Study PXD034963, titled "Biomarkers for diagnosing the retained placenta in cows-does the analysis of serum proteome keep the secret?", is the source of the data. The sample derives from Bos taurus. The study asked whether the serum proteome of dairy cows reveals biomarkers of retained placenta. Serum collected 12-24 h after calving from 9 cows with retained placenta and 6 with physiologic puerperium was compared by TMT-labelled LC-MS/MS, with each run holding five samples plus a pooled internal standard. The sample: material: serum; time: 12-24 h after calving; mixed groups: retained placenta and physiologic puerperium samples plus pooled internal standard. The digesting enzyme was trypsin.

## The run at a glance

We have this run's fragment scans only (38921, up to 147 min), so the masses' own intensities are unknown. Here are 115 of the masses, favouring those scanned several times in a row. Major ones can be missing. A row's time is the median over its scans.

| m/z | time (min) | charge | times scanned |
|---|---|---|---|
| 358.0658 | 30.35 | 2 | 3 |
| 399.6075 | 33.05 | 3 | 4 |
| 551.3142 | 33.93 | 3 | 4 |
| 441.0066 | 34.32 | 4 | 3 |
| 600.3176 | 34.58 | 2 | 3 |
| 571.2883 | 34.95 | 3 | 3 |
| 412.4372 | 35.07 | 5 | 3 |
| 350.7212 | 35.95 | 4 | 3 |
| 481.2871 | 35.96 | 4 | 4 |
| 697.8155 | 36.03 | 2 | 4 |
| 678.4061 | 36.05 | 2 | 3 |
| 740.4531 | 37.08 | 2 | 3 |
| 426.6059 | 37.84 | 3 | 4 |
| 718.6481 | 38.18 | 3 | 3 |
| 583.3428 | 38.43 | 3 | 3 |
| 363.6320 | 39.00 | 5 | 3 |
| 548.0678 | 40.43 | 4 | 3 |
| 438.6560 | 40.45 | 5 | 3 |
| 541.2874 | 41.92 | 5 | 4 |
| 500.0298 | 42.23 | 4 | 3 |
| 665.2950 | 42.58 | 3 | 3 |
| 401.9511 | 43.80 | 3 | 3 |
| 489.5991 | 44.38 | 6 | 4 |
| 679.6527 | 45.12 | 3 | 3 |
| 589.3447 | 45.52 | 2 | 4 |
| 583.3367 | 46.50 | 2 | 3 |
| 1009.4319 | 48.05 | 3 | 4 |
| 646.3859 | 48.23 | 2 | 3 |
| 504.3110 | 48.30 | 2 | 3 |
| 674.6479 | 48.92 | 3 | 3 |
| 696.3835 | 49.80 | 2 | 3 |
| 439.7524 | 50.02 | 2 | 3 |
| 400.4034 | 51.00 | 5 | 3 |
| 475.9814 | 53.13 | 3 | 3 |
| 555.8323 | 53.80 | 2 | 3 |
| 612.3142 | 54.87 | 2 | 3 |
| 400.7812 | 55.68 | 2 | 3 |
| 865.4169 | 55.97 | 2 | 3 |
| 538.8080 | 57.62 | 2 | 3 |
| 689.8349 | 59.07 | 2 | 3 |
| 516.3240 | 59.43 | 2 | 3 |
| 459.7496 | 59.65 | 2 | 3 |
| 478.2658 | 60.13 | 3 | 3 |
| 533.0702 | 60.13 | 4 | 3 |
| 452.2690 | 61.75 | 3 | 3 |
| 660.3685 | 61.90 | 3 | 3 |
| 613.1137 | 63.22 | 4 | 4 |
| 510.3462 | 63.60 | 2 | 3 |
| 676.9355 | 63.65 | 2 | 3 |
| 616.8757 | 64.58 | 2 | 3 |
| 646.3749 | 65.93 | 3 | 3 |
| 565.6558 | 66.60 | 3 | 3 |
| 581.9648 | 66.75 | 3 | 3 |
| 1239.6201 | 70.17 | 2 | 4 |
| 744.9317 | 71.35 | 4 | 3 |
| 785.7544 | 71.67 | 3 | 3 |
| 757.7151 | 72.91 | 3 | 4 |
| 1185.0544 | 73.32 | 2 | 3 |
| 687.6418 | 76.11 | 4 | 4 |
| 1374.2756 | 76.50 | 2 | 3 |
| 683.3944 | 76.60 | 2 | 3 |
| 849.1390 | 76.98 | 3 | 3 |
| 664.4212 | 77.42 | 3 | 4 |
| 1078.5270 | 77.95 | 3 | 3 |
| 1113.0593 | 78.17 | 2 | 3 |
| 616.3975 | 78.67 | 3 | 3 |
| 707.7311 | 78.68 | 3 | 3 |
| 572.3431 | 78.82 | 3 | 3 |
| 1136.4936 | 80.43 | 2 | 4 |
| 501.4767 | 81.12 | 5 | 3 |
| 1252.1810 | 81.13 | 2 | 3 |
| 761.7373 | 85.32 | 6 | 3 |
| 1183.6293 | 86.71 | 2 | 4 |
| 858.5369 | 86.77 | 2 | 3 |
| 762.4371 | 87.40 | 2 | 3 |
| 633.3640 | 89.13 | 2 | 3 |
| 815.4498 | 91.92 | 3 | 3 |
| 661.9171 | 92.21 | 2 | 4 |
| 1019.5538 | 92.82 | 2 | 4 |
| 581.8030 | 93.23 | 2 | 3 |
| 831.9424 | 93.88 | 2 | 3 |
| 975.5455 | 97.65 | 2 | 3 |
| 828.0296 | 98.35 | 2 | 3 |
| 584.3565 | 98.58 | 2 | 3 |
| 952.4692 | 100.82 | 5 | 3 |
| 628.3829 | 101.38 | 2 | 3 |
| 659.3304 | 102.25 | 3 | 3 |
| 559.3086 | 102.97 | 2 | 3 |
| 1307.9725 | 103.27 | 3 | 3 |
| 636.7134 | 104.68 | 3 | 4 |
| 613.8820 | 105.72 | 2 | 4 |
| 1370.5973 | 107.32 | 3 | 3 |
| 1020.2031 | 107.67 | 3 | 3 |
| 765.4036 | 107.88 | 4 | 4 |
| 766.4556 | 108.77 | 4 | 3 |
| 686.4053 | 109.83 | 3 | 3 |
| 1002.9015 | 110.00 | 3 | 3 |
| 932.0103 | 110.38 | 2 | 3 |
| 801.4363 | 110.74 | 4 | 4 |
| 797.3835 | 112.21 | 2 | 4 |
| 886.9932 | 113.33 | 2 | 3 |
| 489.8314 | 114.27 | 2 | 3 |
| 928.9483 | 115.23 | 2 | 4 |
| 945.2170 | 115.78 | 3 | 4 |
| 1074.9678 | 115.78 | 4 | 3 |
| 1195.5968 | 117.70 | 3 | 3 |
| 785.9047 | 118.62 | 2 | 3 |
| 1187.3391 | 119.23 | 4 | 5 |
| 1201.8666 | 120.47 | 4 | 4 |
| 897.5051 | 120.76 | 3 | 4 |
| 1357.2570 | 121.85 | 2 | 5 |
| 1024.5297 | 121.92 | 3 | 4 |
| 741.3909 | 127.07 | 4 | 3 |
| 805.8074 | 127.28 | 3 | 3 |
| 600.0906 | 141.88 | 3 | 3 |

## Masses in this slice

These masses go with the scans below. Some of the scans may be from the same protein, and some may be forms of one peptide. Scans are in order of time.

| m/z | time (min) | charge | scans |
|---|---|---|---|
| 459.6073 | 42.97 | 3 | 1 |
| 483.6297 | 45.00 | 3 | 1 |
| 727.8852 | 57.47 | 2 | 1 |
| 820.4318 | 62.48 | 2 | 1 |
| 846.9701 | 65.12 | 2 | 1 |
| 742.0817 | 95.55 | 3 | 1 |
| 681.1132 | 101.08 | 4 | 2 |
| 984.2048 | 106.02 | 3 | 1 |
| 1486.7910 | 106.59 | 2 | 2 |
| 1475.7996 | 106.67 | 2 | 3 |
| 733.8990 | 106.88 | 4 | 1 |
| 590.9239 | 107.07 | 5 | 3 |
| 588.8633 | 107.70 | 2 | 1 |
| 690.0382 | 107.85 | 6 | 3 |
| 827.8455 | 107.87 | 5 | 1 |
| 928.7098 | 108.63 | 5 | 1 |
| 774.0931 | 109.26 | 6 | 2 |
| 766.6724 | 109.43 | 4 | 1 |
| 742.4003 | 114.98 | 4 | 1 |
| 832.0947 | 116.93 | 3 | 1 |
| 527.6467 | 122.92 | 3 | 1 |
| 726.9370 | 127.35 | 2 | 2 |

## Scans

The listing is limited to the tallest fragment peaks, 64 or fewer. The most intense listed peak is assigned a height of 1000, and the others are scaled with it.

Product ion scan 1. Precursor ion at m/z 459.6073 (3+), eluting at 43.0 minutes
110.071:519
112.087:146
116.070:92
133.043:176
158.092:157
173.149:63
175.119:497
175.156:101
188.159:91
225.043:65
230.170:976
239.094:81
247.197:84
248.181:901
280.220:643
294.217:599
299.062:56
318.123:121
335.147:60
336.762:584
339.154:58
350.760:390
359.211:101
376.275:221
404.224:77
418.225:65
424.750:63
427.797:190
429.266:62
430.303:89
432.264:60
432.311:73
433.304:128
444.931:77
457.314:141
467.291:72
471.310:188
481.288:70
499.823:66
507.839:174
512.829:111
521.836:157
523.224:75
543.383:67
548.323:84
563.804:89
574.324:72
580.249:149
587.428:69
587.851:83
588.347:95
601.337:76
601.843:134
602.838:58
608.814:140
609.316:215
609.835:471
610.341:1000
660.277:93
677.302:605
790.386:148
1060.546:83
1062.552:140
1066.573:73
ID: [+229.1629]-K[+229.1629]LPGSTC[+57.0215]R 0.99
Fragment ions: y1 at 175.119; y2 at 335.147; y4 at 523.224; y5 at 580.249; y6 at 677.302; y6^2 at 339.154; y7 at 790.386; b1 at 587.428; b1^2 at 294.217; b2^2 at 350.760; b4^2 at 427.797; b5^2 at 471.310; b6^2 at 521.836; y1-NH3 at 158.092; y2-NH3 at 318.123; y6-NH3 at 660.277; b6-H2O^2 at 512.829; imm. R-NH3 at 112.087; imm. C(cam) at 133.043; intact tag at 230.170

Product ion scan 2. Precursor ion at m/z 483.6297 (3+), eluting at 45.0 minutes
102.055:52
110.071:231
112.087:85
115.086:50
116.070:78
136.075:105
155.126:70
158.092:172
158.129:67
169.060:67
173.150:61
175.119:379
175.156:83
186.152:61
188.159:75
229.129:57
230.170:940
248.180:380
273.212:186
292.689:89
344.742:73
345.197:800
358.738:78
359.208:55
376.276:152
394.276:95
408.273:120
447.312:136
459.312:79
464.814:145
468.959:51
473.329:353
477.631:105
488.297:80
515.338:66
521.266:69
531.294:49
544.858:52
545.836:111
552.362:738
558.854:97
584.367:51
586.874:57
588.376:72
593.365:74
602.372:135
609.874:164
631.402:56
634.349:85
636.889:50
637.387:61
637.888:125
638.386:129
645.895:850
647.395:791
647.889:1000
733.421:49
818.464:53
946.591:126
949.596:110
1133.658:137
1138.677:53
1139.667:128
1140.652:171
ID: [+229.1629]-EK[+229.1629]VLTSSAR 0.90
Fragment ions: y1 at 175.119; y5 at 521.266; y6 at 634.349; y7 at 733.421; b2^2 at 358.738; b3^2 at 408.273; b4^2 at 464.814; b5^2 at 515.338; b6^2 at 558.854; b7^2 at 602.372; b8^2 at 637.888; y1-NH3 at 158.092; y2-NH3 at 229.129; b7-H2O^2 at 593.365; prec-H2O^3 at 477.631; imm. E at 102.055; imm. R-NH3 at 112.087; intact tag at 230.170; b8^2+i at 638.386

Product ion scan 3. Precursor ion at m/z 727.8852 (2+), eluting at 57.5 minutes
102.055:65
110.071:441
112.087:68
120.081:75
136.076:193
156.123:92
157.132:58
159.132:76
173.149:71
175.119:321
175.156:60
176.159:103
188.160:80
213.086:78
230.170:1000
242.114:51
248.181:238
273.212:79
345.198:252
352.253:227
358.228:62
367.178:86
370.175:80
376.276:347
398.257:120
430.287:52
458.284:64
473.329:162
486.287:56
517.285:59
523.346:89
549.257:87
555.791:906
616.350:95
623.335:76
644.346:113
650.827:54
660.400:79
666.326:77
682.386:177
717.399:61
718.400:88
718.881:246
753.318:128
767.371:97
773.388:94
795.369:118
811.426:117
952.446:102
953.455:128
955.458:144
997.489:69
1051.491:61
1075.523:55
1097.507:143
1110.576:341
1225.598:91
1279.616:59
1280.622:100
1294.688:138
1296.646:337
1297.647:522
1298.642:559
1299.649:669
ID: [+229.1629]-DLGEEHFK[+229.1629], carrying a sodium ion in place of a proton (+21.982 Da) at an undetermined site 0.90
Fragment ions: y1 at 376.276; y2 at 523.346; y3 at 660.400; y4 at 811.426; y6 at 997.489; y7 at 1110.576; y7^2 at 555.791; b1 at 345.198; b2 at 458.284; b4 at 644.346; b5 at 795.369; a2 at 430.287; a4 at 616.350; a5 at 767.371; prec-H2O^2 at 718.881; imm. E at 102.055; imm. H at 110.071; imm. F at 120.081; intact tag at 230.170

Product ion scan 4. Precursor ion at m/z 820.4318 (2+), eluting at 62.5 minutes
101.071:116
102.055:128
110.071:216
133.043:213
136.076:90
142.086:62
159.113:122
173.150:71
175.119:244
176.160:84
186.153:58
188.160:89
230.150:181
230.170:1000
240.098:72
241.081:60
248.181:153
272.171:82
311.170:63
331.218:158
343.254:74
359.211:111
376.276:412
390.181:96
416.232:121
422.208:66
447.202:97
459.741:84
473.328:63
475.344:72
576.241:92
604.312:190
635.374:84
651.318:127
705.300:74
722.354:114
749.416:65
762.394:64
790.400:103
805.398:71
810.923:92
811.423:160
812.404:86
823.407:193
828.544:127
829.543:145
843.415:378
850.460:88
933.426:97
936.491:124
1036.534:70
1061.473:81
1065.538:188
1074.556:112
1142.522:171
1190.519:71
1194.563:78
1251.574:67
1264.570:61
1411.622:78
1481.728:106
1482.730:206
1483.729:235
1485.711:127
ID: [+229.1629]-TGSEWTNC[+57.0215]VK[+229.1629] 0.99
Fragment ions: y1 at 376.276; y2 at 475.344; y3 at 635.374; y4 at 749.416; y5 at 850.460; y6 at 1036.534; b1 at 331.218; b4 at 604.312; b5 at 790.400; b9 at 1264.570; a5 at 762.394; prec-H2O^2 at 811.423; imm. E at 102.055; imm. C(cam) at 133.043; intact tag at 230.170

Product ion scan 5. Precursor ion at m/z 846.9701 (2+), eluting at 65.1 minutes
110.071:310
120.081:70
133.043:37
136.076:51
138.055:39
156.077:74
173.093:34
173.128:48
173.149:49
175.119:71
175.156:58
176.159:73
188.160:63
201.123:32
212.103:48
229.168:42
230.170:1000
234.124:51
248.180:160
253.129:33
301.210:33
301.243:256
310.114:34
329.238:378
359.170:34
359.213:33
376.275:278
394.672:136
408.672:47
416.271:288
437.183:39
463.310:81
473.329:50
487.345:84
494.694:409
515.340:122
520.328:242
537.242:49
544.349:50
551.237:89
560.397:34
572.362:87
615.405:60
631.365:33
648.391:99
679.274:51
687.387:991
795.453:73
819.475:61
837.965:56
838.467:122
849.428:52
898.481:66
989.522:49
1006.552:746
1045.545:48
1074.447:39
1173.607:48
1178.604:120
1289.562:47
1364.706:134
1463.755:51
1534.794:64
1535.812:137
ID: [+229.1629]-VSVGDPNFQGSK[+229.1629] 0.99
Fragment ions: y1 at 376.275; y2 at 463.310; y3 at 520.328; y4 at 648.391; y5 at 795.453; y7 at 1006.552; y9 at 1178.604; y11 at 1364.706; b1 at 329.238; b2 at 416.271; b3 at 515.340; b4 at 572.362; b5 at 687.387; b7 at 898.481; b8 at 1045.545; b9 at 1173.607; y4-NH3 at 631.365; y7-NH3 at 989.522; a1 at 301.243; a3 at 487.345; prec-H2O^2 at 837.965; internal-PN at 212.103; internal-PNF at 359.170; imm. F at 120.081; intact tag at 230.170

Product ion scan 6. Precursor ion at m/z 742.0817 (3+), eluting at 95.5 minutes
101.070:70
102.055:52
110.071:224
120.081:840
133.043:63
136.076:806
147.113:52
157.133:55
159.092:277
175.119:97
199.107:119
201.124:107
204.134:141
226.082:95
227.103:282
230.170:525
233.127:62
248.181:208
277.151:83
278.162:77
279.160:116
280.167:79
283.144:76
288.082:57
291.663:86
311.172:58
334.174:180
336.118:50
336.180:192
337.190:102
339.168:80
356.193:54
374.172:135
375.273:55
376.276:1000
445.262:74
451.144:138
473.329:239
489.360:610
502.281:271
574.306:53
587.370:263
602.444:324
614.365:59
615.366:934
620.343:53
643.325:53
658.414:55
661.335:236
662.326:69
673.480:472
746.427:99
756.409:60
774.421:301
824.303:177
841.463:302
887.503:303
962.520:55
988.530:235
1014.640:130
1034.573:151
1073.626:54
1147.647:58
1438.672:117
ID: [+229.1629]-SQGIPEFYGDDIALLK[+229.1629] 0.99
Fragment ions: y1 at 376.276; y2 at 489.360; y3 at 602.444; y4 at 673.480; b2 at 445.262; b3 at 502.281; b4 at 615.366; b6 at 841.463; b7 at 988.530; b11 at 1438.672; a4 at 587.370; internal-PE-CO at 199.107; internal-PE at 227.103; internal-GDD at 288.082; internal-YGD at 336.118; internal-PEF at 374.172; internal-YGDD at 451.144; imm. Q at 101.070; imm. E at 102.055; imm. F at 120.081; imm. Y at 136.076; intact tag at 230.170

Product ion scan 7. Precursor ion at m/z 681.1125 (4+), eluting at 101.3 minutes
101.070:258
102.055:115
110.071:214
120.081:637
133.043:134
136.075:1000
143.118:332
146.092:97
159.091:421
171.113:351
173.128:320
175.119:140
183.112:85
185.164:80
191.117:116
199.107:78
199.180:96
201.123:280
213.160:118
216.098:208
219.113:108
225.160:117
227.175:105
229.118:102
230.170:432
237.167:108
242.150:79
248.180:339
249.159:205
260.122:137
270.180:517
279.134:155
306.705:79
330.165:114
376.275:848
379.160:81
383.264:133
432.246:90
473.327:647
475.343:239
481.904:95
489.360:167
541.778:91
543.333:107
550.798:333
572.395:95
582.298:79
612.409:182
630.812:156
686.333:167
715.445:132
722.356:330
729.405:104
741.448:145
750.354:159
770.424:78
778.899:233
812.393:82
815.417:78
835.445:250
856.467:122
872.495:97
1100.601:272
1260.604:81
ID: GLVLIAFSQYLQQC[+57.0215]PFDEHVK[+229.1629] 0.99
Fragment ions: y1 at 376.275; y2 at 475.343; y3 at 612.409; y3^2 at 306.705; y4 at 741.448; y5 at 856.467; y7 at 1100.601; y7^2 at 550.798; y8^2 at 630.812; y11^2 at 815.417; b2 at 171.113; b3 at 270.180; b4 at 383.264; y9-NH3^2 at 686.333; y10-NH3^2 at 750.354; a2 at 143.118; internal-LV-CO at 185.164; internal-AF-CO at 191.117; internal-LI-CO at 199.180; internal-LV at 213.160; internal-SQ at 216.098; internal-AF at 219.113; internal-LI at 227.175; internal-LQ at 242.150; internal-SQY at 379.160; imm. Q at 101.070; imm. E at 102.055; imm. H at 110.071; imm. F at 120.081; imm. C(cam) at 133.043; imm. Y at 136.075; intact tag at 230.170

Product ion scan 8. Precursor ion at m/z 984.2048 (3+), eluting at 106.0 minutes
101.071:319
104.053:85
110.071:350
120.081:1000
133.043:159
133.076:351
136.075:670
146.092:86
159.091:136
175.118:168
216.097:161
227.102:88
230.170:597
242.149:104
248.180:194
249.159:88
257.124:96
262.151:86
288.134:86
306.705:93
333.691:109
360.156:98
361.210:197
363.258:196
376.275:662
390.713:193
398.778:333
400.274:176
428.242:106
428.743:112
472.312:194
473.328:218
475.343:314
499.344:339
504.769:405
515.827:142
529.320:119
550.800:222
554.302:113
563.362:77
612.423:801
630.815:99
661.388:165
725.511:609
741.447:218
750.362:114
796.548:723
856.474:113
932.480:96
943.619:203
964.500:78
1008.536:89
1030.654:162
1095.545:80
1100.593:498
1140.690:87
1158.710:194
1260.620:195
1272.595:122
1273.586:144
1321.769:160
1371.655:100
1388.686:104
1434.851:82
Relative to scan 7, the neutral mass is about 229.17 Da heavier. Shared peaks include that scan's y1, y2, y3^2, y4, y5, y7, y7^2 and y8^2. Moved by the same mass: scan 7's b2 to 400.274, b3 to 499.344, b4 to 612.423.
ID: [+229.1629]-GLVLIAFSQYLQQC[+57.0215]PFDEHVK[+229.1629] 0.99
Fragment ions: y1 at 376.275; y2 at 475.343; y3^2 at 306.705; y4 at 741.447; y5 at 856.474; y5^2 at 428.743; y7 at 1100.593; y7^2 at 550.800; y8 at 1260.620; y8^2 at 630.815; y9 at 1388.686; b2 at 400.274; b3 at 499.344; b4 at 612.423; b5 at 725.511; b6 at 796.548; b7 at 943.619; b8 at 1030.654; b9 at 1158.710; b10 at 1321.769; b11 at 1434.851; y9-NH3 at 1371.655; y10-NH3^2 at 750.362; b9-H2O at 1140.690; internal-SQ at 216.097; internal-LQ at 242.149; internal-QQ at 257.124; internal-PFD at 360.156; imm. Q at 101.071; imm. H at 110.071; imm. F at 120.081; imm. C(cam) at 133.043; imm. Y at 136.075; intact tag at 230.170

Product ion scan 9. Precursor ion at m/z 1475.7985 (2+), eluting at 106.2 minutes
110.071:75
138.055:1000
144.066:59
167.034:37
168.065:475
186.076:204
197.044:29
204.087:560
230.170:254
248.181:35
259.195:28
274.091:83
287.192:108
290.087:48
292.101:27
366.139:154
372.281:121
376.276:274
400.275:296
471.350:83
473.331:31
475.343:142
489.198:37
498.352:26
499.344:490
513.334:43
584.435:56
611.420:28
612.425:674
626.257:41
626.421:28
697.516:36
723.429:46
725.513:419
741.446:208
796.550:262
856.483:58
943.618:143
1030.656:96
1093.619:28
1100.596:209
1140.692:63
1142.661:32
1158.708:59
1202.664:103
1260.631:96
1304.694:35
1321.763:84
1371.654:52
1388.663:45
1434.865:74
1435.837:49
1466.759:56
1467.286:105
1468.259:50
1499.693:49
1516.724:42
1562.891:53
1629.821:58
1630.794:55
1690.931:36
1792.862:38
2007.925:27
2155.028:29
Same neutral mass as scan 8, in a different charge state and at about the same time. Recurring here: scan 8's b11, y1, y2, y4, y5, y7, y8 and y9.
ID: [+229.1629]-GLVLIAFSQYLQQC[+57.0215]PFDEHVK[+229.1629] 0.99
Fragment ions: y1 at 376.276; y2 at 475.343; y4 at 741.446; y5 at 856.483; y7 at 1100.596; y8 at 1260.631; y9 at 1388.663; y10 at 1516.724; y11 at 1629.821; y12 at 1792.862; y15 at 2155.028; b1 at 287.192; b2 at 400.275; b3 at 499.344; b4 at 612.425; b5 at 725.513; b6 at 796.550; b7 at 943.618; b8 at 1030.656; b9 at 1158.708; b10 at 1321.763; b11 at 1434.865; b12 at 1562.891; y4-H2O at 723.429; y9-NH3 at 1371.654; y10-NH3 at 1499.693; b9-H2O at 1140.692; a1 at 259.195; a2 at 372.281; a3 at 471.350; a4 at 584.435; a5 at 697.516; prec-NH3^2 at 1467.286; internal-PFDE at 489.198; internal-PFDEH at 626.257; imm. H at 110.071; intact tag at 230.170

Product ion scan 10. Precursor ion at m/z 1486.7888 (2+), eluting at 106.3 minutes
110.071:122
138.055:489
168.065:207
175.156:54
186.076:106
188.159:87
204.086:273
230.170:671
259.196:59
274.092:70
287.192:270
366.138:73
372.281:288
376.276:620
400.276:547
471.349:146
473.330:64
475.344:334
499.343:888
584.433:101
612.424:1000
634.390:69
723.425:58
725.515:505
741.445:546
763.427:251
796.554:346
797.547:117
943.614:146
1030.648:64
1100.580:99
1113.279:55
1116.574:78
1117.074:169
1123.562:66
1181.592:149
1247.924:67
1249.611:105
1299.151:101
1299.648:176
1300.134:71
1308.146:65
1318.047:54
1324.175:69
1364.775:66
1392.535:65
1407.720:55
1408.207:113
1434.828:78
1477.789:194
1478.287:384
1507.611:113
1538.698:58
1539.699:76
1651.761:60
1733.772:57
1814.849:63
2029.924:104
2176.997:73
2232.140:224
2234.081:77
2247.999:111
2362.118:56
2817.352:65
Compared with scan 8, the neutral mass is about 21.97 Da heavier. The peaks in common include scan 8's b5, b6, b7, b8, b11, y1, y2 and y4.
ID: [+229.1629]-GLVLIAFSQYLQQC[+57.0215]PFDEHVK[+229.1629] + a sodium ion in place of a proton (+21.982 Da) (site open) 0.90
Fragment ions: y1 at 376.276; y2 at 475.344; y4 at 741.445; y10 at 1538.698; y12 at 1814.849; y14 at 2029.924; y15 at 2176.997; b1 at 287.192; b2 at 400.276; b3 at 499.343; b4 at 612.424; b5 at 725.515; b6 at 796.554; b7 at 943.614; b8 at 1030.648; b11 at 1434.828; b17 at 2232.140; b19^2 at 1249.611; b20^2 at 1299.151; y4-H2O at 723.425; a1 at 259.196; a2 at 372.281; a3 at 471.349; a4 at 584.433; prec-H2O^2 at 1477.789; prec-NH3^2 at 1478.287; imm. H at 110.071; intact tag at 230.170; b20^2+i at 1299.648; y10+i at 1539.699

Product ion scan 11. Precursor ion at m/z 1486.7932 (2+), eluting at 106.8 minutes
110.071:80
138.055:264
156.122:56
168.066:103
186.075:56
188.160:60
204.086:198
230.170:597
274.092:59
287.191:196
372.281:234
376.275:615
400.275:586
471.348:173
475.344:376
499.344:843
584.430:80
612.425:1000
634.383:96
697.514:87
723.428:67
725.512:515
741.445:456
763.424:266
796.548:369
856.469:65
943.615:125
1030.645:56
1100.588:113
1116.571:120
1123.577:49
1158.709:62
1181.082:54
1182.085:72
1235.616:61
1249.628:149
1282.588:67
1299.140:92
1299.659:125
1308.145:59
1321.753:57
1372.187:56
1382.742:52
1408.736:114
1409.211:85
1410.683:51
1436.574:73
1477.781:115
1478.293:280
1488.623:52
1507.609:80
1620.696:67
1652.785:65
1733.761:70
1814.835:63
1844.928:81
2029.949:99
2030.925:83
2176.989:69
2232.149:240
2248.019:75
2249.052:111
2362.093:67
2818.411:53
Same precursor as scan 10. Shared peaks include that scan's b19^2, b20^2, y1, y2, y4, y12, y14 and y15.
ID: [+229.1629]-GLVLIAFSQYLQQC[+57.0215]PFDEHVK[+229.1629] with a sodium ion in place of a proton (+21.982 Da) (unlocalised) 0.90
Fragment ions: y1 at 376.275; y2 at 475.344; y4 at 741.445; y8 at 1282.588; y9 at 1410.683; y12 at 1814.835; y14 at 2029.949; y15 at 2176.989; y17^2 at 1181.082; b1 at 287.191; b2 at 400.275; b3 at 499.344; b4 at 612.425; b5 at 725.512; b6 at 796.548; b7 at 943.615; b8 at 1030.645; b9 at 1158.709; b10 at 1321.753; b17 at 2232.149; b19^2 at 1249.628; b20^2 at 1299.140; y4-H2O at 723.428; a2 at 372.281; a3 at 471.348; a4 at 584.430; a5 at 697.514; prec-H2O^2 at 1477.781; prec-NH3^2 at 1478.293; imm. H at 110.071; intact tag at 230.170

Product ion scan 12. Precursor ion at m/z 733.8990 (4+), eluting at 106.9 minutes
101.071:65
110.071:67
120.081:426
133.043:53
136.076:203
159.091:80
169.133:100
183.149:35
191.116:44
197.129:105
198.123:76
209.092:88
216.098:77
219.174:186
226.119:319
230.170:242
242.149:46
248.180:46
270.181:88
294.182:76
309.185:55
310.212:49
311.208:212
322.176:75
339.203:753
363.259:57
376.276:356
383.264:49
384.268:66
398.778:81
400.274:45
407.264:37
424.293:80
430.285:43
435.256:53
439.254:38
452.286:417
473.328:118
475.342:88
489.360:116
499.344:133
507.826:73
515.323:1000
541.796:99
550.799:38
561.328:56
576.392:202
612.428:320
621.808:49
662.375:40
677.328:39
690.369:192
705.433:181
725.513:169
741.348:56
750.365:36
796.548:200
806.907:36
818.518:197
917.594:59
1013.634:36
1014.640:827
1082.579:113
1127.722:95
ID: [+229.1629]-GLVLIAFSQYLQQC[+57.0215]PFDE[-18.0106]HVK[+229.1629] 0.20; [+229.1629]-GLVLIAFSQYLQQC[+57.0215]PFD[-18.0106]EHVK[+229.1629] 0.15
The doubt is over which residue is modified.
Fragment ions (best match): y1 at 376.276; y2 at 475.342; y7 at 1082.579; y7^2 at 541.796; y8^2 at 621.808; b2 at 400.274; b3 at 499.344; b4 at 612.428; b5 at 725.513; b6 at 796.548; y4-H2O at 705.433; y9-NH3^2 at 677.328; y10-NH3^2 at 741.348; imm. Q at 101.071; imm. H at 110.071; imm. F at 120.081; imm. C(cam) at 133.043; imm. Y at 136.076; intact tag at 230.170

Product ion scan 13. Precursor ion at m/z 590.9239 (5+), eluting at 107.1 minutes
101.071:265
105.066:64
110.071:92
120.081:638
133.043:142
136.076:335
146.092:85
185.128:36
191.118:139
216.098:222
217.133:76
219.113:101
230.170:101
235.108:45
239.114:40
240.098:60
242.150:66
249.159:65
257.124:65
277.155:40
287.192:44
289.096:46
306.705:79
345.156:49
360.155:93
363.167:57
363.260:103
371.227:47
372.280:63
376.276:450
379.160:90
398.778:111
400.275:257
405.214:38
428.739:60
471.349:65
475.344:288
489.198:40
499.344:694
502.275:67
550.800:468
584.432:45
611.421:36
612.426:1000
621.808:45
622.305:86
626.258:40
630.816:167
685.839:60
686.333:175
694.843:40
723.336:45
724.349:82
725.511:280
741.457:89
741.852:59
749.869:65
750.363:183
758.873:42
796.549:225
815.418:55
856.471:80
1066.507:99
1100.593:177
The same neutral mass as scan 9, at another charge. Shared peaks include scan 9's b3, b4, b5, b6, y1, y2, y5 and y7.
ID: [+229.1629]-GLVLIAFSQYLQQC[+57.0215]PFDEHVK[+229.1629] 0.99
Fragment ions: y1 at 376.276; y2 at 475.344; y3^2 at 306.705; y4^2 at 371.227; y5 at 856.471; y5^2 at 428.739; y6^2 at 502.275; y7 at 1100.593; y7^2 at 550.800; y8^2 at 630.816; y9^2 at 694.843; y10^2 at 758.873; y11^2 at 815.418; b1 at 287.192; b2 at 400.275; b3 at 499.344; b4 at 612.426; b5 at 725.511; b6 at 796.549; y8-H2O^2 at 621.808; y8-NH3^2 at 622.305; y9-H2O^2 at 685.839; y9-NH3^2 at 686.333; y10-H2O^2 at 749.869; y10-NH3^2 at 750.363; a2 at 372.280; a3 at 471.349; a4 at 584.432; internal-IA at 185.128; internal-AF-CO at 191.118; internal-SQ at 216.098; internal-AF at 219.113; internal-FS at 235.108; internal-LQ at 242.150; internal-YL-CO at 249.159; internal-QQ at 257.124; internal-YL at 277.155; internal-QC[+57.0215] at 289.096; internal-FSQ-H2O at 345.156; internal-PFD at 360.155; internal-FSQ at 363.167; internal-SQY at 379.160; internal-QYL at 405.214; internal-PFDE at 489.198; internal-PFDEH at 626.258; imm. Q at 101.071; imm. H at 110.071; imm. F at 120.081; imm. C(cam) at 133.043; imm. Y at 136.076; intact tag at 230.170

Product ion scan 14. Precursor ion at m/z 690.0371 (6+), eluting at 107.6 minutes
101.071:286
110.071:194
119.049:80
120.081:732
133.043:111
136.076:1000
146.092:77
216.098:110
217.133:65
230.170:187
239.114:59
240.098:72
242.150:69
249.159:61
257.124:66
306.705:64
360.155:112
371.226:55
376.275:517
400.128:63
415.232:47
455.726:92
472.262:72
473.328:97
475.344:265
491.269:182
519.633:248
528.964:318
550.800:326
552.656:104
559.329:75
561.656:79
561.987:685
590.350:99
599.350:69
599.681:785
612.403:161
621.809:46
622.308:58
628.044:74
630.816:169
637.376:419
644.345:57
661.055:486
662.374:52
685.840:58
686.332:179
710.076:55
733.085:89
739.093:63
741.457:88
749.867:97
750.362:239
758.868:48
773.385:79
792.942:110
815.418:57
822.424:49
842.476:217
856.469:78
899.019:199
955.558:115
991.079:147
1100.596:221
Compared with scan 8, the neutral mass is about 1184.59 Da heavier. Recurring here: that scan's y1, y2, y3^2, y5, y7, y7^2 and y8^2.
ID: [+229.1629]-DLGEEHFK[+229.1629]GLVLIAFSQYLQQC[+57.0215]PFDEHVK[+229.1629] 0.99
Fragment ions: y1 at 376.275; y2 at 475.344; y3 at 612.403; y3^2 at 306.705; y4^2 at 371.226; y5 at 856.469; y7 at 1100.596; y7^2 at 550.800; y8^2 at 630.816; y10^2 at 758.868; y11^2 at 815.418; b4 at 644.345; b5 at 773.385; b6^2 at 455.726; b8^3 at 472.262; b9^3 at 491.269; b10^2 at 792.942; b10^3 at 528.964; b11^2 at 842.476; b11^3 at 561.987; b12^2 at 899.019; b12^3 at 599.681; b13^2 at 955.558; b13^3 at 637.376; b14^2 at 991.079; b14^3 at 661.055; b15^3 at 710.076; b16^3 at 739.093; y8-H2O^2 at 621.809; y8-NH3^2 at 622.308; y9-H2O^2 at 685.840; y9-NH3^2 at 686.332; y10-H2O^2 at 749.867; y10-NH3^2 at 750.362; internal-SQ at 216.098; internal-LQ at 242.150; internal-QQ at 257.124; internal-PFD at 360.155; imm. Q at 101.071; imm. H at 110.071; imm. F at 120.081; imm. C(cam) at 133.043; imm. Y at 136.076; intact tag at 230.170

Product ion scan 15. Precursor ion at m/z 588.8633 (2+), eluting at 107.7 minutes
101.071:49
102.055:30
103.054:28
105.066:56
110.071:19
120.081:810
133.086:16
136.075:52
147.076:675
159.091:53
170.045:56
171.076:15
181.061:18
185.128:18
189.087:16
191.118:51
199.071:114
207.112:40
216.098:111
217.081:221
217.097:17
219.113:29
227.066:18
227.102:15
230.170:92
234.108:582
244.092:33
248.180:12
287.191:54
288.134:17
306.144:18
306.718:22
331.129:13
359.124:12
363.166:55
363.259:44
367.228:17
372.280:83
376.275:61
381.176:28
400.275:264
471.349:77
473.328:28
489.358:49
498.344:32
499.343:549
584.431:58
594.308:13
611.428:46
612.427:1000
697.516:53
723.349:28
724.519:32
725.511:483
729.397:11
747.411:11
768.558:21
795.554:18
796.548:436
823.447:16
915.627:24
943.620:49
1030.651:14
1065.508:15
Compared with scan 9, this peptide measures about 1773.87 Da lighter. The peaks in common include that scan's b1, b2, b3, b4, b5, b6, b7 and b8.
ID: [+229.1629]-GLVLIAFSQ 0.99
Fragment ions: y1 at 147.076; y2 at 234.108; y3 at 381.176; b1 at 287.191; b2 at 400.275; b3 at 499.343; b4 at 612.427; b5 at 725.511; b6 at 796.548; b7 at 943.620; b8 at 1030.651; y2-H2O at 216.098; y2-NH3 at 217.081; y3-H2O at 363.166; a2 at 372.280; a3 at 471.349; a4 at 584.431; a5 at 697.516; a6 at 768.558; a7 at 915.627; internal-IA at 185.128; internal-AF-CO at 191.118; internal-AF at 219.113; internal-AFS-H2O at 288.134; internal-AFS at 306.144; imm. Q at 101.071; imm. F at 120.081; intact tag at 230.170

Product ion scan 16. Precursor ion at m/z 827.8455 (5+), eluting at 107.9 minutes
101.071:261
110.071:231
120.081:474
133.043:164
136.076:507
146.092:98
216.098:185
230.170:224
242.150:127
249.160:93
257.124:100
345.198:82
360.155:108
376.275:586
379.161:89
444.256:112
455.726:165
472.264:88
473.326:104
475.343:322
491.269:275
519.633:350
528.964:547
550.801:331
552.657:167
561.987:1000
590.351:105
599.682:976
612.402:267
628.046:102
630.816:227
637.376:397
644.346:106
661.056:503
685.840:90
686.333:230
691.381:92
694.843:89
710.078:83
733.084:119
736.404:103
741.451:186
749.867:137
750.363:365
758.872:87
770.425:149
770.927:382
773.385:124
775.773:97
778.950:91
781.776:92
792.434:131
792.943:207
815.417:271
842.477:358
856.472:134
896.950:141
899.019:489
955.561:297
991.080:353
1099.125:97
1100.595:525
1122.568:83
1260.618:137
Same neutral mass as scan 14, at another charge and at about the same time. Shared peaks include scan 14's y2, y3, y5, y7, y7^2, y8^2, y10^2 and y11^2.
ID: [+229.1629]-DLGEEHFK[+229.1629]GLVLIAFSQYLQQC[+57.0215]PFDEHVK[+229.1629] 0.99
Fragment ions: y1 at 376.275; y2 at 475.343; y3 at 612.402; y4 at 741.451; y5 at 856.472; y7 at 1100.595; y7^2 at 550.801; y8 at 1260.618; y8^2 at 630.816; y9^2 at 694.843; y10^2 at 758.872; y11^2 at 815.417; y12^2 at 896.950; b1 at 345.198; b4 at 644.346; b5 at 773.385; b6^2 at 455.726; b8^3 at 472.264; b9^2 at 736.404; b9^3 at 491.269; b10^2 at 792.943; b10^3 at 528.964; b11^2 at 842.477; b11^3 at 561.987; b12^2 at 899.019; b12^3 at 599.682; b13^2 at 955.561; b13^3 at 637.376; b14^2 at 991.080; b14^3 at 661.056; b15^3 at 710.078; b17^3 at 781.776; y9-H2O^2 at 685.840; y9-NH3^2 at 686.333; y10-H2O^2 at 749.867; y10-NH3^2 at 750.363; b16-H2O^2 at 1099.125; internal-SQ at 216.098; internal-LQ at 242.150; internal-QQ at 257.124; internal-PFD at 360.155; internal-SQY at 379.161; imm. Q at 101.071; imm. H at 110.071; imm. F at 120.081; imm. C(cam) at 133.043; imm. Y at 136.076; intact tag at 230.170

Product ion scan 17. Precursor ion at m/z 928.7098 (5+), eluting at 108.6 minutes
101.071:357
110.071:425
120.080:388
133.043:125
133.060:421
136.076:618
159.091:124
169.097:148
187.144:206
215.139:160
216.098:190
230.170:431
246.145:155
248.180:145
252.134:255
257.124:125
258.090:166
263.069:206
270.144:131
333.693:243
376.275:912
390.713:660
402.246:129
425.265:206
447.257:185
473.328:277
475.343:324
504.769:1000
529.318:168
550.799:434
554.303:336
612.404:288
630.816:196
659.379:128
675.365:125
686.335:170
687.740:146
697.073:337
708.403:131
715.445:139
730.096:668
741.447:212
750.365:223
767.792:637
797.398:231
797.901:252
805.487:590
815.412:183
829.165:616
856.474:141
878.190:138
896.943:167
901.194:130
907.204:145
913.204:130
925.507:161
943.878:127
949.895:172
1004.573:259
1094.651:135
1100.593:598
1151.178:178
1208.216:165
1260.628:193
Relative to scan 16, this peptide measures about 504.32 Da heavier. The peaks in common include that scan's y4, y5, y7, y7^2, y8, y8^2, y11^2 and y12^2. Moved by the same mass, divided by the ion's charge: that scan's b9^3 to 659.379 (b11^3 here), b10^3 to 697.073 (b12^3 here), b11^2 to 1094.651 (b13^2 here), b11^3 to 730.096 (b13^3 here), b12^2 to 1151.178 (b14^2 here).
ID: [+229.1629]-FK[+229.1629]DLGEEHFK[+229.1629]GLVLIAFSQYLQQC[+57.0215]PFDEHVK[+229.1629] 0.99
Fragment ions: y1 at 376.275; y2 at 475.343; y3 at 612.404; y4 at 741.447; y5 at 856.474; y7 at 1100.593; y7^2 at 550.799; y8 at 1260.628; y8^2 at 630.816; y11^2 at 815.412; y12^2 at 896.943; b3^2 at 425.265; b11^3 at 659.379; b12^3 at 697.073; b13^2 at 1094.651; b13^3 at 730.096; b14^2 at 1151.178; b14^3 at 767.792; b15^3 at 805.487; b16^3 at 829.165; b17^3 at 878.190; b18^3 at 907.204; b19^3 at 949.895; y9-NH3^2 at 686.335; y10-NH3^2 at 750.365; internal-SQ at 216.098; internal-QQ at 257.124; internal-C[+57.0215]P at 258.090; imm. Q at 101.071; imm. H at 110.071; imm. F at 120.080; imm. C(cam) at 133.043; imm. Y at 136.076; intact tag at 230.170

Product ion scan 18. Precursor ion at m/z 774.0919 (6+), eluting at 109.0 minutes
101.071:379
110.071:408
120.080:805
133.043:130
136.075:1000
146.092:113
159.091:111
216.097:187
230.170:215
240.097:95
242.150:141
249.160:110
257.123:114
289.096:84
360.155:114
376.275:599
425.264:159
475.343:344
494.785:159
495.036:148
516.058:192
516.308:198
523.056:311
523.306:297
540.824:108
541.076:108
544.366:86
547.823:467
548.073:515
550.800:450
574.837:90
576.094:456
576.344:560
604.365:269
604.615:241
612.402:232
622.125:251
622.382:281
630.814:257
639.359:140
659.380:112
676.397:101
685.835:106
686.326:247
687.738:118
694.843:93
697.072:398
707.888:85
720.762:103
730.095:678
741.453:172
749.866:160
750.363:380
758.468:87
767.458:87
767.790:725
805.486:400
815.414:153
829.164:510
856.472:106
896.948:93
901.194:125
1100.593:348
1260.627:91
The same neutral mass as scan 17, in a different charge state and at about the same time. Recurring here: that scan's y3, y5, y7, y7^2, y8, y8^2, y11^2 and y12^2.
ID: [+229.1629]-FK[+229.1629]DLGEEHFK[+229.1629]GLVLIAFSQYLQQC[+57.0215]PFDEHVK[+229.1629] 0.99
Fragment ions: y1 at 376.275; y2 at 475.343; y3 at 612.402; y5 at 856.472; y7 at 1100.593; y7^2 at 550.800; y8 at 1260.627; y8^2 at 630.814; y9^2 at 694.843; y11^2 at 815.414; y12^2 at 896.948; b3^2 at 425.264; b6^2 at 574.837; b7^2 at 639.359; b8^2 at 707.888; b11^3 at 659.380; b12^3 at 697.072; b13^3 at 730.095; b14^3 at 767.790; b15^3 at 805.486; b16^3 at 829.164; y9-H2O^2 at 685.835; y9-NH3^2 at 686.326; y10-H2O^2 at 749.866; y10-NH3^2 at 750.363; internal-SQ at 216.097; internal-LQ at 242.150; internal-QQ at 257.123; internal-QC[+57.0215] at 289.096; internal-PFD at 360.155; imm. Q at 101.071; imm. H at 110.071; imm. F at 120.080; imm. C(cam) at 133.043; imm. Y at 136.075; intact tag at 230.170

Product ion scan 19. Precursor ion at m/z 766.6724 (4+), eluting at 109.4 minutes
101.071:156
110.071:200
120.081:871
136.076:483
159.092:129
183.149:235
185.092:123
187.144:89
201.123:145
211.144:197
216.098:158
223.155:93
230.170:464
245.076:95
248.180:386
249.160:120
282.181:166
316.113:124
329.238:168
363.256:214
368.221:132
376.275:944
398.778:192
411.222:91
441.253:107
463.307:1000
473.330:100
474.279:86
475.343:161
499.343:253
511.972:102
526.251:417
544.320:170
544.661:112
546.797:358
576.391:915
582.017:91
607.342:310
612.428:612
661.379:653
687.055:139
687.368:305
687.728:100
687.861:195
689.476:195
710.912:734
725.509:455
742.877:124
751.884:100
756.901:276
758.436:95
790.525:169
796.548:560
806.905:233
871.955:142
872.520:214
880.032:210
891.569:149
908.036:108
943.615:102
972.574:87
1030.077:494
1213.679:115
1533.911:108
Relative to scan 8, the neutral mass is about 113.07 Da heavier. Shared peaks include scan 8's b3, b4, b5, b6 and b7. Shifted by that mass, divided by the ion's charge: scan 8's y7 to 1213.679 (y8 here), y7^2 to 607.342 (y8^2 here).
ID: [+229.1629]-GLVLIAFSQYLQQC[+57.0215]PFDEHVK[+229.1629]L 0.90
Fragment ions: y8 at 1213.679; y8^2 at 607.342; y12^2 at 871.955; b3 at 499.343; b4 at 612.428; b5 at 725.509; b6 at 796.548; b7 at 943.615; y10-NH3^2 at 742.877; y11-NH3^2 at 806.905; imm. Q at 101.071; imm. H at 110.071; imm. F at 120.081; imm. Y at 136.076; intact tag at 230.170

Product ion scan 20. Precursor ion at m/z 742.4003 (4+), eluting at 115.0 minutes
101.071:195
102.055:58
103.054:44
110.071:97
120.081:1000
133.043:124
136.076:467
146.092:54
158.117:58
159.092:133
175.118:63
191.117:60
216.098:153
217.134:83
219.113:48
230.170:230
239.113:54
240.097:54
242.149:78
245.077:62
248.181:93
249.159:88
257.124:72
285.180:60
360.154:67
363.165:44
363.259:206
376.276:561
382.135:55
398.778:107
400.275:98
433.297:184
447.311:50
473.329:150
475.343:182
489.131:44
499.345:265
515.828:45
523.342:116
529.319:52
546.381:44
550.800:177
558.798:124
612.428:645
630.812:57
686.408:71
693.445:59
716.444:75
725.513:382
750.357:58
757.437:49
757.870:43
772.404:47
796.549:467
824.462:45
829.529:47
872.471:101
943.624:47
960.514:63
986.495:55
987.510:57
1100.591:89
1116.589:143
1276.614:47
ID: no peptide assigned

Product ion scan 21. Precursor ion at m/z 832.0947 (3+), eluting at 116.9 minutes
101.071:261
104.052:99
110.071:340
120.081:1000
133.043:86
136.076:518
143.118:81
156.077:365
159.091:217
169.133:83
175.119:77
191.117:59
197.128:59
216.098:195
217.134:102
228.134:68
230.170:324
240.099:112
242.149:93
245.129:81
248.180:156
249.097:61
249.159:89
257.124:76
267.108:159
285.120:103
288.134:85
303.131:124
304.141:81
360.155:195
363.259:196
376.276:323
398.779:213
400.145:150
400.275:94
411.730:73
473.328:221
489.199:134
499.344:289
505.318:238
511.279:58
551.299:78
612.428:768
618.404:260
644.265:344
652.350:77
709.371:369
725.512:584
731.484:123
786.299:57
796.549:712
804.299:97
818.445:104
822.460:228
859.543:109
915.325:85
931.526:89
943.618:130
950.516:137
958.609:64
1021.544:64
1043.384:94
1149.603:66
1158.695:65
Relative to scan 9, this peptide measures about 456.32 Da lighter. The peaks in common include that scan's b2, b3, b4, b5, b6 and b7. Moved by the same mass: scan 9's y4 to 285.120 (y2 here), y7 to 644.265 (y5 here), y8 to 804.299 (y6 here).
ID: [+229.1629]-GLVLIAFSQYLQQC[+57.0215]PFDEH 0.99
Fragment ions: y1 at 156.077; y2 at 285.120; y3 at 400.145; y5 at 644.265; y6 at 804.299; b2 at 400.275; b3 at 499.344; b4 at 612.428; b5 at 725.512; b6 at 796.549; b7 at 943.618; y2-H2O at 267.108; y7-NH3 at 915.325; y8-NH3 at 1043.384; internal-SQ at 216.098; internal-PF-CO at 217.134; internal-LQ at 242.149; internal-PF at 245.129; internal-QQ at 257.124; internal-PFD at 360.155; internal-PFDE at 489.199; imm. Q at 101.071; imm. H at 110.071; imm. F at 120.081; imm. C(cam) at 133.043; imm. Y at 136.076; intact tag at 230.170

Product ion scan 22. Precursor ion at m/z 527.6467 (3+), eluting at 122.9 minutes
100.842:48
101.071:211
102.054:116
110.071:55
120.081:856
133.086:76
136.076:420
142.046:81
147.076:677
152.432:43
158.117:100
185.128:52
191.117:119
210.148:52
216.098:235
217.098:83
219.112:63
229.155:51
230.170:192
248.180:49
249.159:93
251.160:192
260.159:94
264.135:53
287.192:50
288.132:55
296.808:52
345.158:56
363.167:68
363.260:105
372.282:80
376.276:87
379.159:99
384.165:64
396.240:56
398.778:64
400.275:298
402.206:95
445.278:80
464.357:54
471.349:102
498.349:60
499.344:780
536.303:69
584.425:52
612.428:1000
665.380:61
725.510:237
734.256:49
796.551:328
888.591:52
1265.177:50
Against scan 15, this peptide measures about 404.21 Da heavier. Recurring here: that scan's b1, b2, b3, b4, b5, b6 and y1.
ID: [+229.1629]-GLVLIAFSQYLQ 0.99
Fragment ions: y1 at 147.076; y2 at 260.159; b1 at 287.192; b2 at 400.275; b3 at 499.344; b4 at 612.428; b5 at 725.510; b6 at 796.551; a2 at 372.282; a3 at 471.349; internal-IA at 185.128; internal-AF-CO at 191.117; internal-SQ at 216.098; internal-AF at 219.112; internal-FSQ-H2O at 345.158; internal-FSQ at 363.167; internal-SQY at 379.159; internal-LIAF at 445.278; imm. Q at 101.071; imm. F at 120.081; imm. Y at 136.076; intact tag at 230.170

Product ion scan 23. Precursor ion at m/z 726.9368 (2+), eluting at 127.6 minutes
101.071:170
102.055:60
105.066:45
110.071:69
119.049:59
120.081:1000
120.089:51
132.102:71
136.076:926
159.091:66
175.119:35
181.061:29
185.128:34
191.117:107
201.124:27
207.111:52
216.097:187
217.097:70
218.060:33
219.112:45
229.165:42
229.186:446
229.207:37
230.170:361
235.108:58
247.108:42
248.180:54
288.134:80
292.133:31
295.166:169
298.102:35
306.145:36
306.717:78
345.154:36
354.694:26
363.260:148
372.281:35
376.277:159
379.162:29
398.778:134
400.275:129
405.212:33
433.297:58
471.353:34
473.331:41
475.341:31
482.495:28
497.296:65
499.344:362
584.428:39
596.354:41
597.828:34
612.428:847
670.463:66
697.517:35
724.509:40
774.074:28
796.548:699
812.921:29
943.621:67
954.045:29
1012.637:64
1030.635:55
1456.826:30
Compared with scan 22, the neutral mass is about 128.06 Da lighter. Shared peaks include scan 22's b2, b3, b4 and b6. Moved by the same mass: that scan's y2 to 132.102 (y1 here).
ID: [+229.1629]-GLVLIAFSQYL 0.99
Fragment ions: y1 at 132.102; y2 at 295.166; b2 at 400.275; b3 at 499.344; b4 at 612.428; b6 at 796.548; b7 at 943.621; y3-H2O at 405.212; b8-H2O at 1012.637; a2 at 372.281; a3 at 471.353; internal-IA at 185.128; internal-AF-CO at 191.117; internal-FS-CO at 207.111; internal-SQ at 216.097; internal-FS-H2O at 217.097; internal-AF at 219.112; internal-FS at 235.108; internal-AFS-H2O at 288.134; internal-AFS at 306.145; internal-SQY at 379.162; imm. Q at 101.071; imm. F at 120.081; imm. Y at 136.076; intact tag at 230.170

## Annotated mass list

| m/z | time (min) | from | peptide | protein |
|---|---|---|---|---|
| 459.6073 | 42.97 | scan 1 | [+229.1629]-K[+229.1629]LPGSTC[+57.0215]R | C2 |
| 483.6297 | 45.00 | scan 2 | [+229.1629]-EK[+229.1629]VLTSSAR | a variant or close relative of ALB |
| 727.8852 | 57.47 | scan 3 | [+229.1629]-DLGEEHFK[+229.1629], carrying a sodium ion in place of a proton (+21.982 Da) at an undetermined site | ALB |
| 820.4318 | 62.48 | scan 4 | [+229.1629]-TGSEWTNC[+57.0215]VK[+229.1629] | C2 |
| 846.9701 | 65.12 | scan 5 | [+229.1629]-VSVGDPNFQGSK[+229.1629] | C2 |
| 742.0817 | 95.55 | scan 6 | [+229.1629]-SQGIPEFYGDDIALLK[+229.1629] | C2 |
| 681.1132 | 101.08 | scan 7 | GLVLIAFSQYLQQC[+57.0215]PFDEHVK[+229.1629] | ALB |
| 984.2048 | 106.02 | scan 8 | [+229.1629]-GLVLIAFSQYLQQC[+57.0215]PFDEHVK[+229.1629] | ALB |
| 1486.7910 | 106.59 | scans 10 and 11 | [+229.1629]-GLVLIAFSQYLQQC[+57.0215]PFDEHVK[+229.1629], carrying a sodium ion in place of a proton (+21.982 Da) at an undetermined site | ALB |
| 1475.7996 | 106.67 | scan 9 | [+229.1629]-GLVLIAFSQYLQQC[+57.0215]PFDEHVK[+229.1629] | ALB |
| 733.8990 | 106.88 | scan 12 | [+229.1629]-GLVLIAFSQYLQQC[+57.0215]PFDE[-18.0106]HVK[+229.1629] (only a guess) | ALB, if the peptide is right |
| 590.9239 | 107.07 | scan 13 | [+229.1629]-GLVLIAFSQYLQQC[+57.0215]PFDEHVK[+229.1629] | ALB |
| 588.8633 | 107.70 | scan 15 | [+229.1629]-GLVLIAFSQ | ALB |
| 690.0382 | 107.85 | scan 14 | [+229.1629]-DLGEEHFK[+229.1629]GLVLIAFSQYLQQC[+57.0215]PFDEHVK[+229.1629] | ALB |
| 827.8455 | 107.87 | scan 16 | [+229.1629]-DLGEEHFK[+229.1629]GLVLIAFSQYLQQC[+57.0215]PFDEHVK[+229.1629] | ALB |
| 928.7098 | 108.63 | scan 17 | [+229.1629]-FK[+229.1629]DLGEEHFK[+229.1629]GLVLIAFSQYLQQC[+57.0215]PFDEHVK[+229.1629] | ALB |
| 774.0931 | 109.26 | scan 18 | [+229.1629]-FK[+229.1629]DLGEEHFK[+229.1629]GLVLIAFSQYLQQC[+57.0215]PFDEHVK[+229.1629] | ALB |
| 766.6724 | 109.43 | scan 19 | [+229.1629]-GLVLIAFSQYLQQC[+57.0215]PFDEHVK[+229.1629]L | ALB |
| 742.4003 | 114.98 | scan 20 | no label | - |
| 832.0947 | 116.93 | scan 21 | [+229.1629]-GLVLIAFSQYLQQC[+57.0215]PFDEH | ALB |
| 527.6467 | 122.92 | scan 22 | [+229.1629]-GLVLIAFSQYLQ | ALB |
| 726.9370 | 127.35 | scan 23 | [+229.1629]-GLVLIAFSQYL | ALB |

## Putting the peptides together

- Scans 1, 4, 5 and 6: 4 peptides of Complement C2 (C2, Q3SYW2). These scans cover residues 521-532, 552-567, 595-602 and 632-641 of its 750 residues.
- Scans 2, 3, 7, 8, 9, 10, 11, 13, 14, 15, 16, 17, 18, 19, 21, 22 and 23: 10 peptides of Albumin (ALB, P02769) or of its close relatives. Scan 12 may belong here too.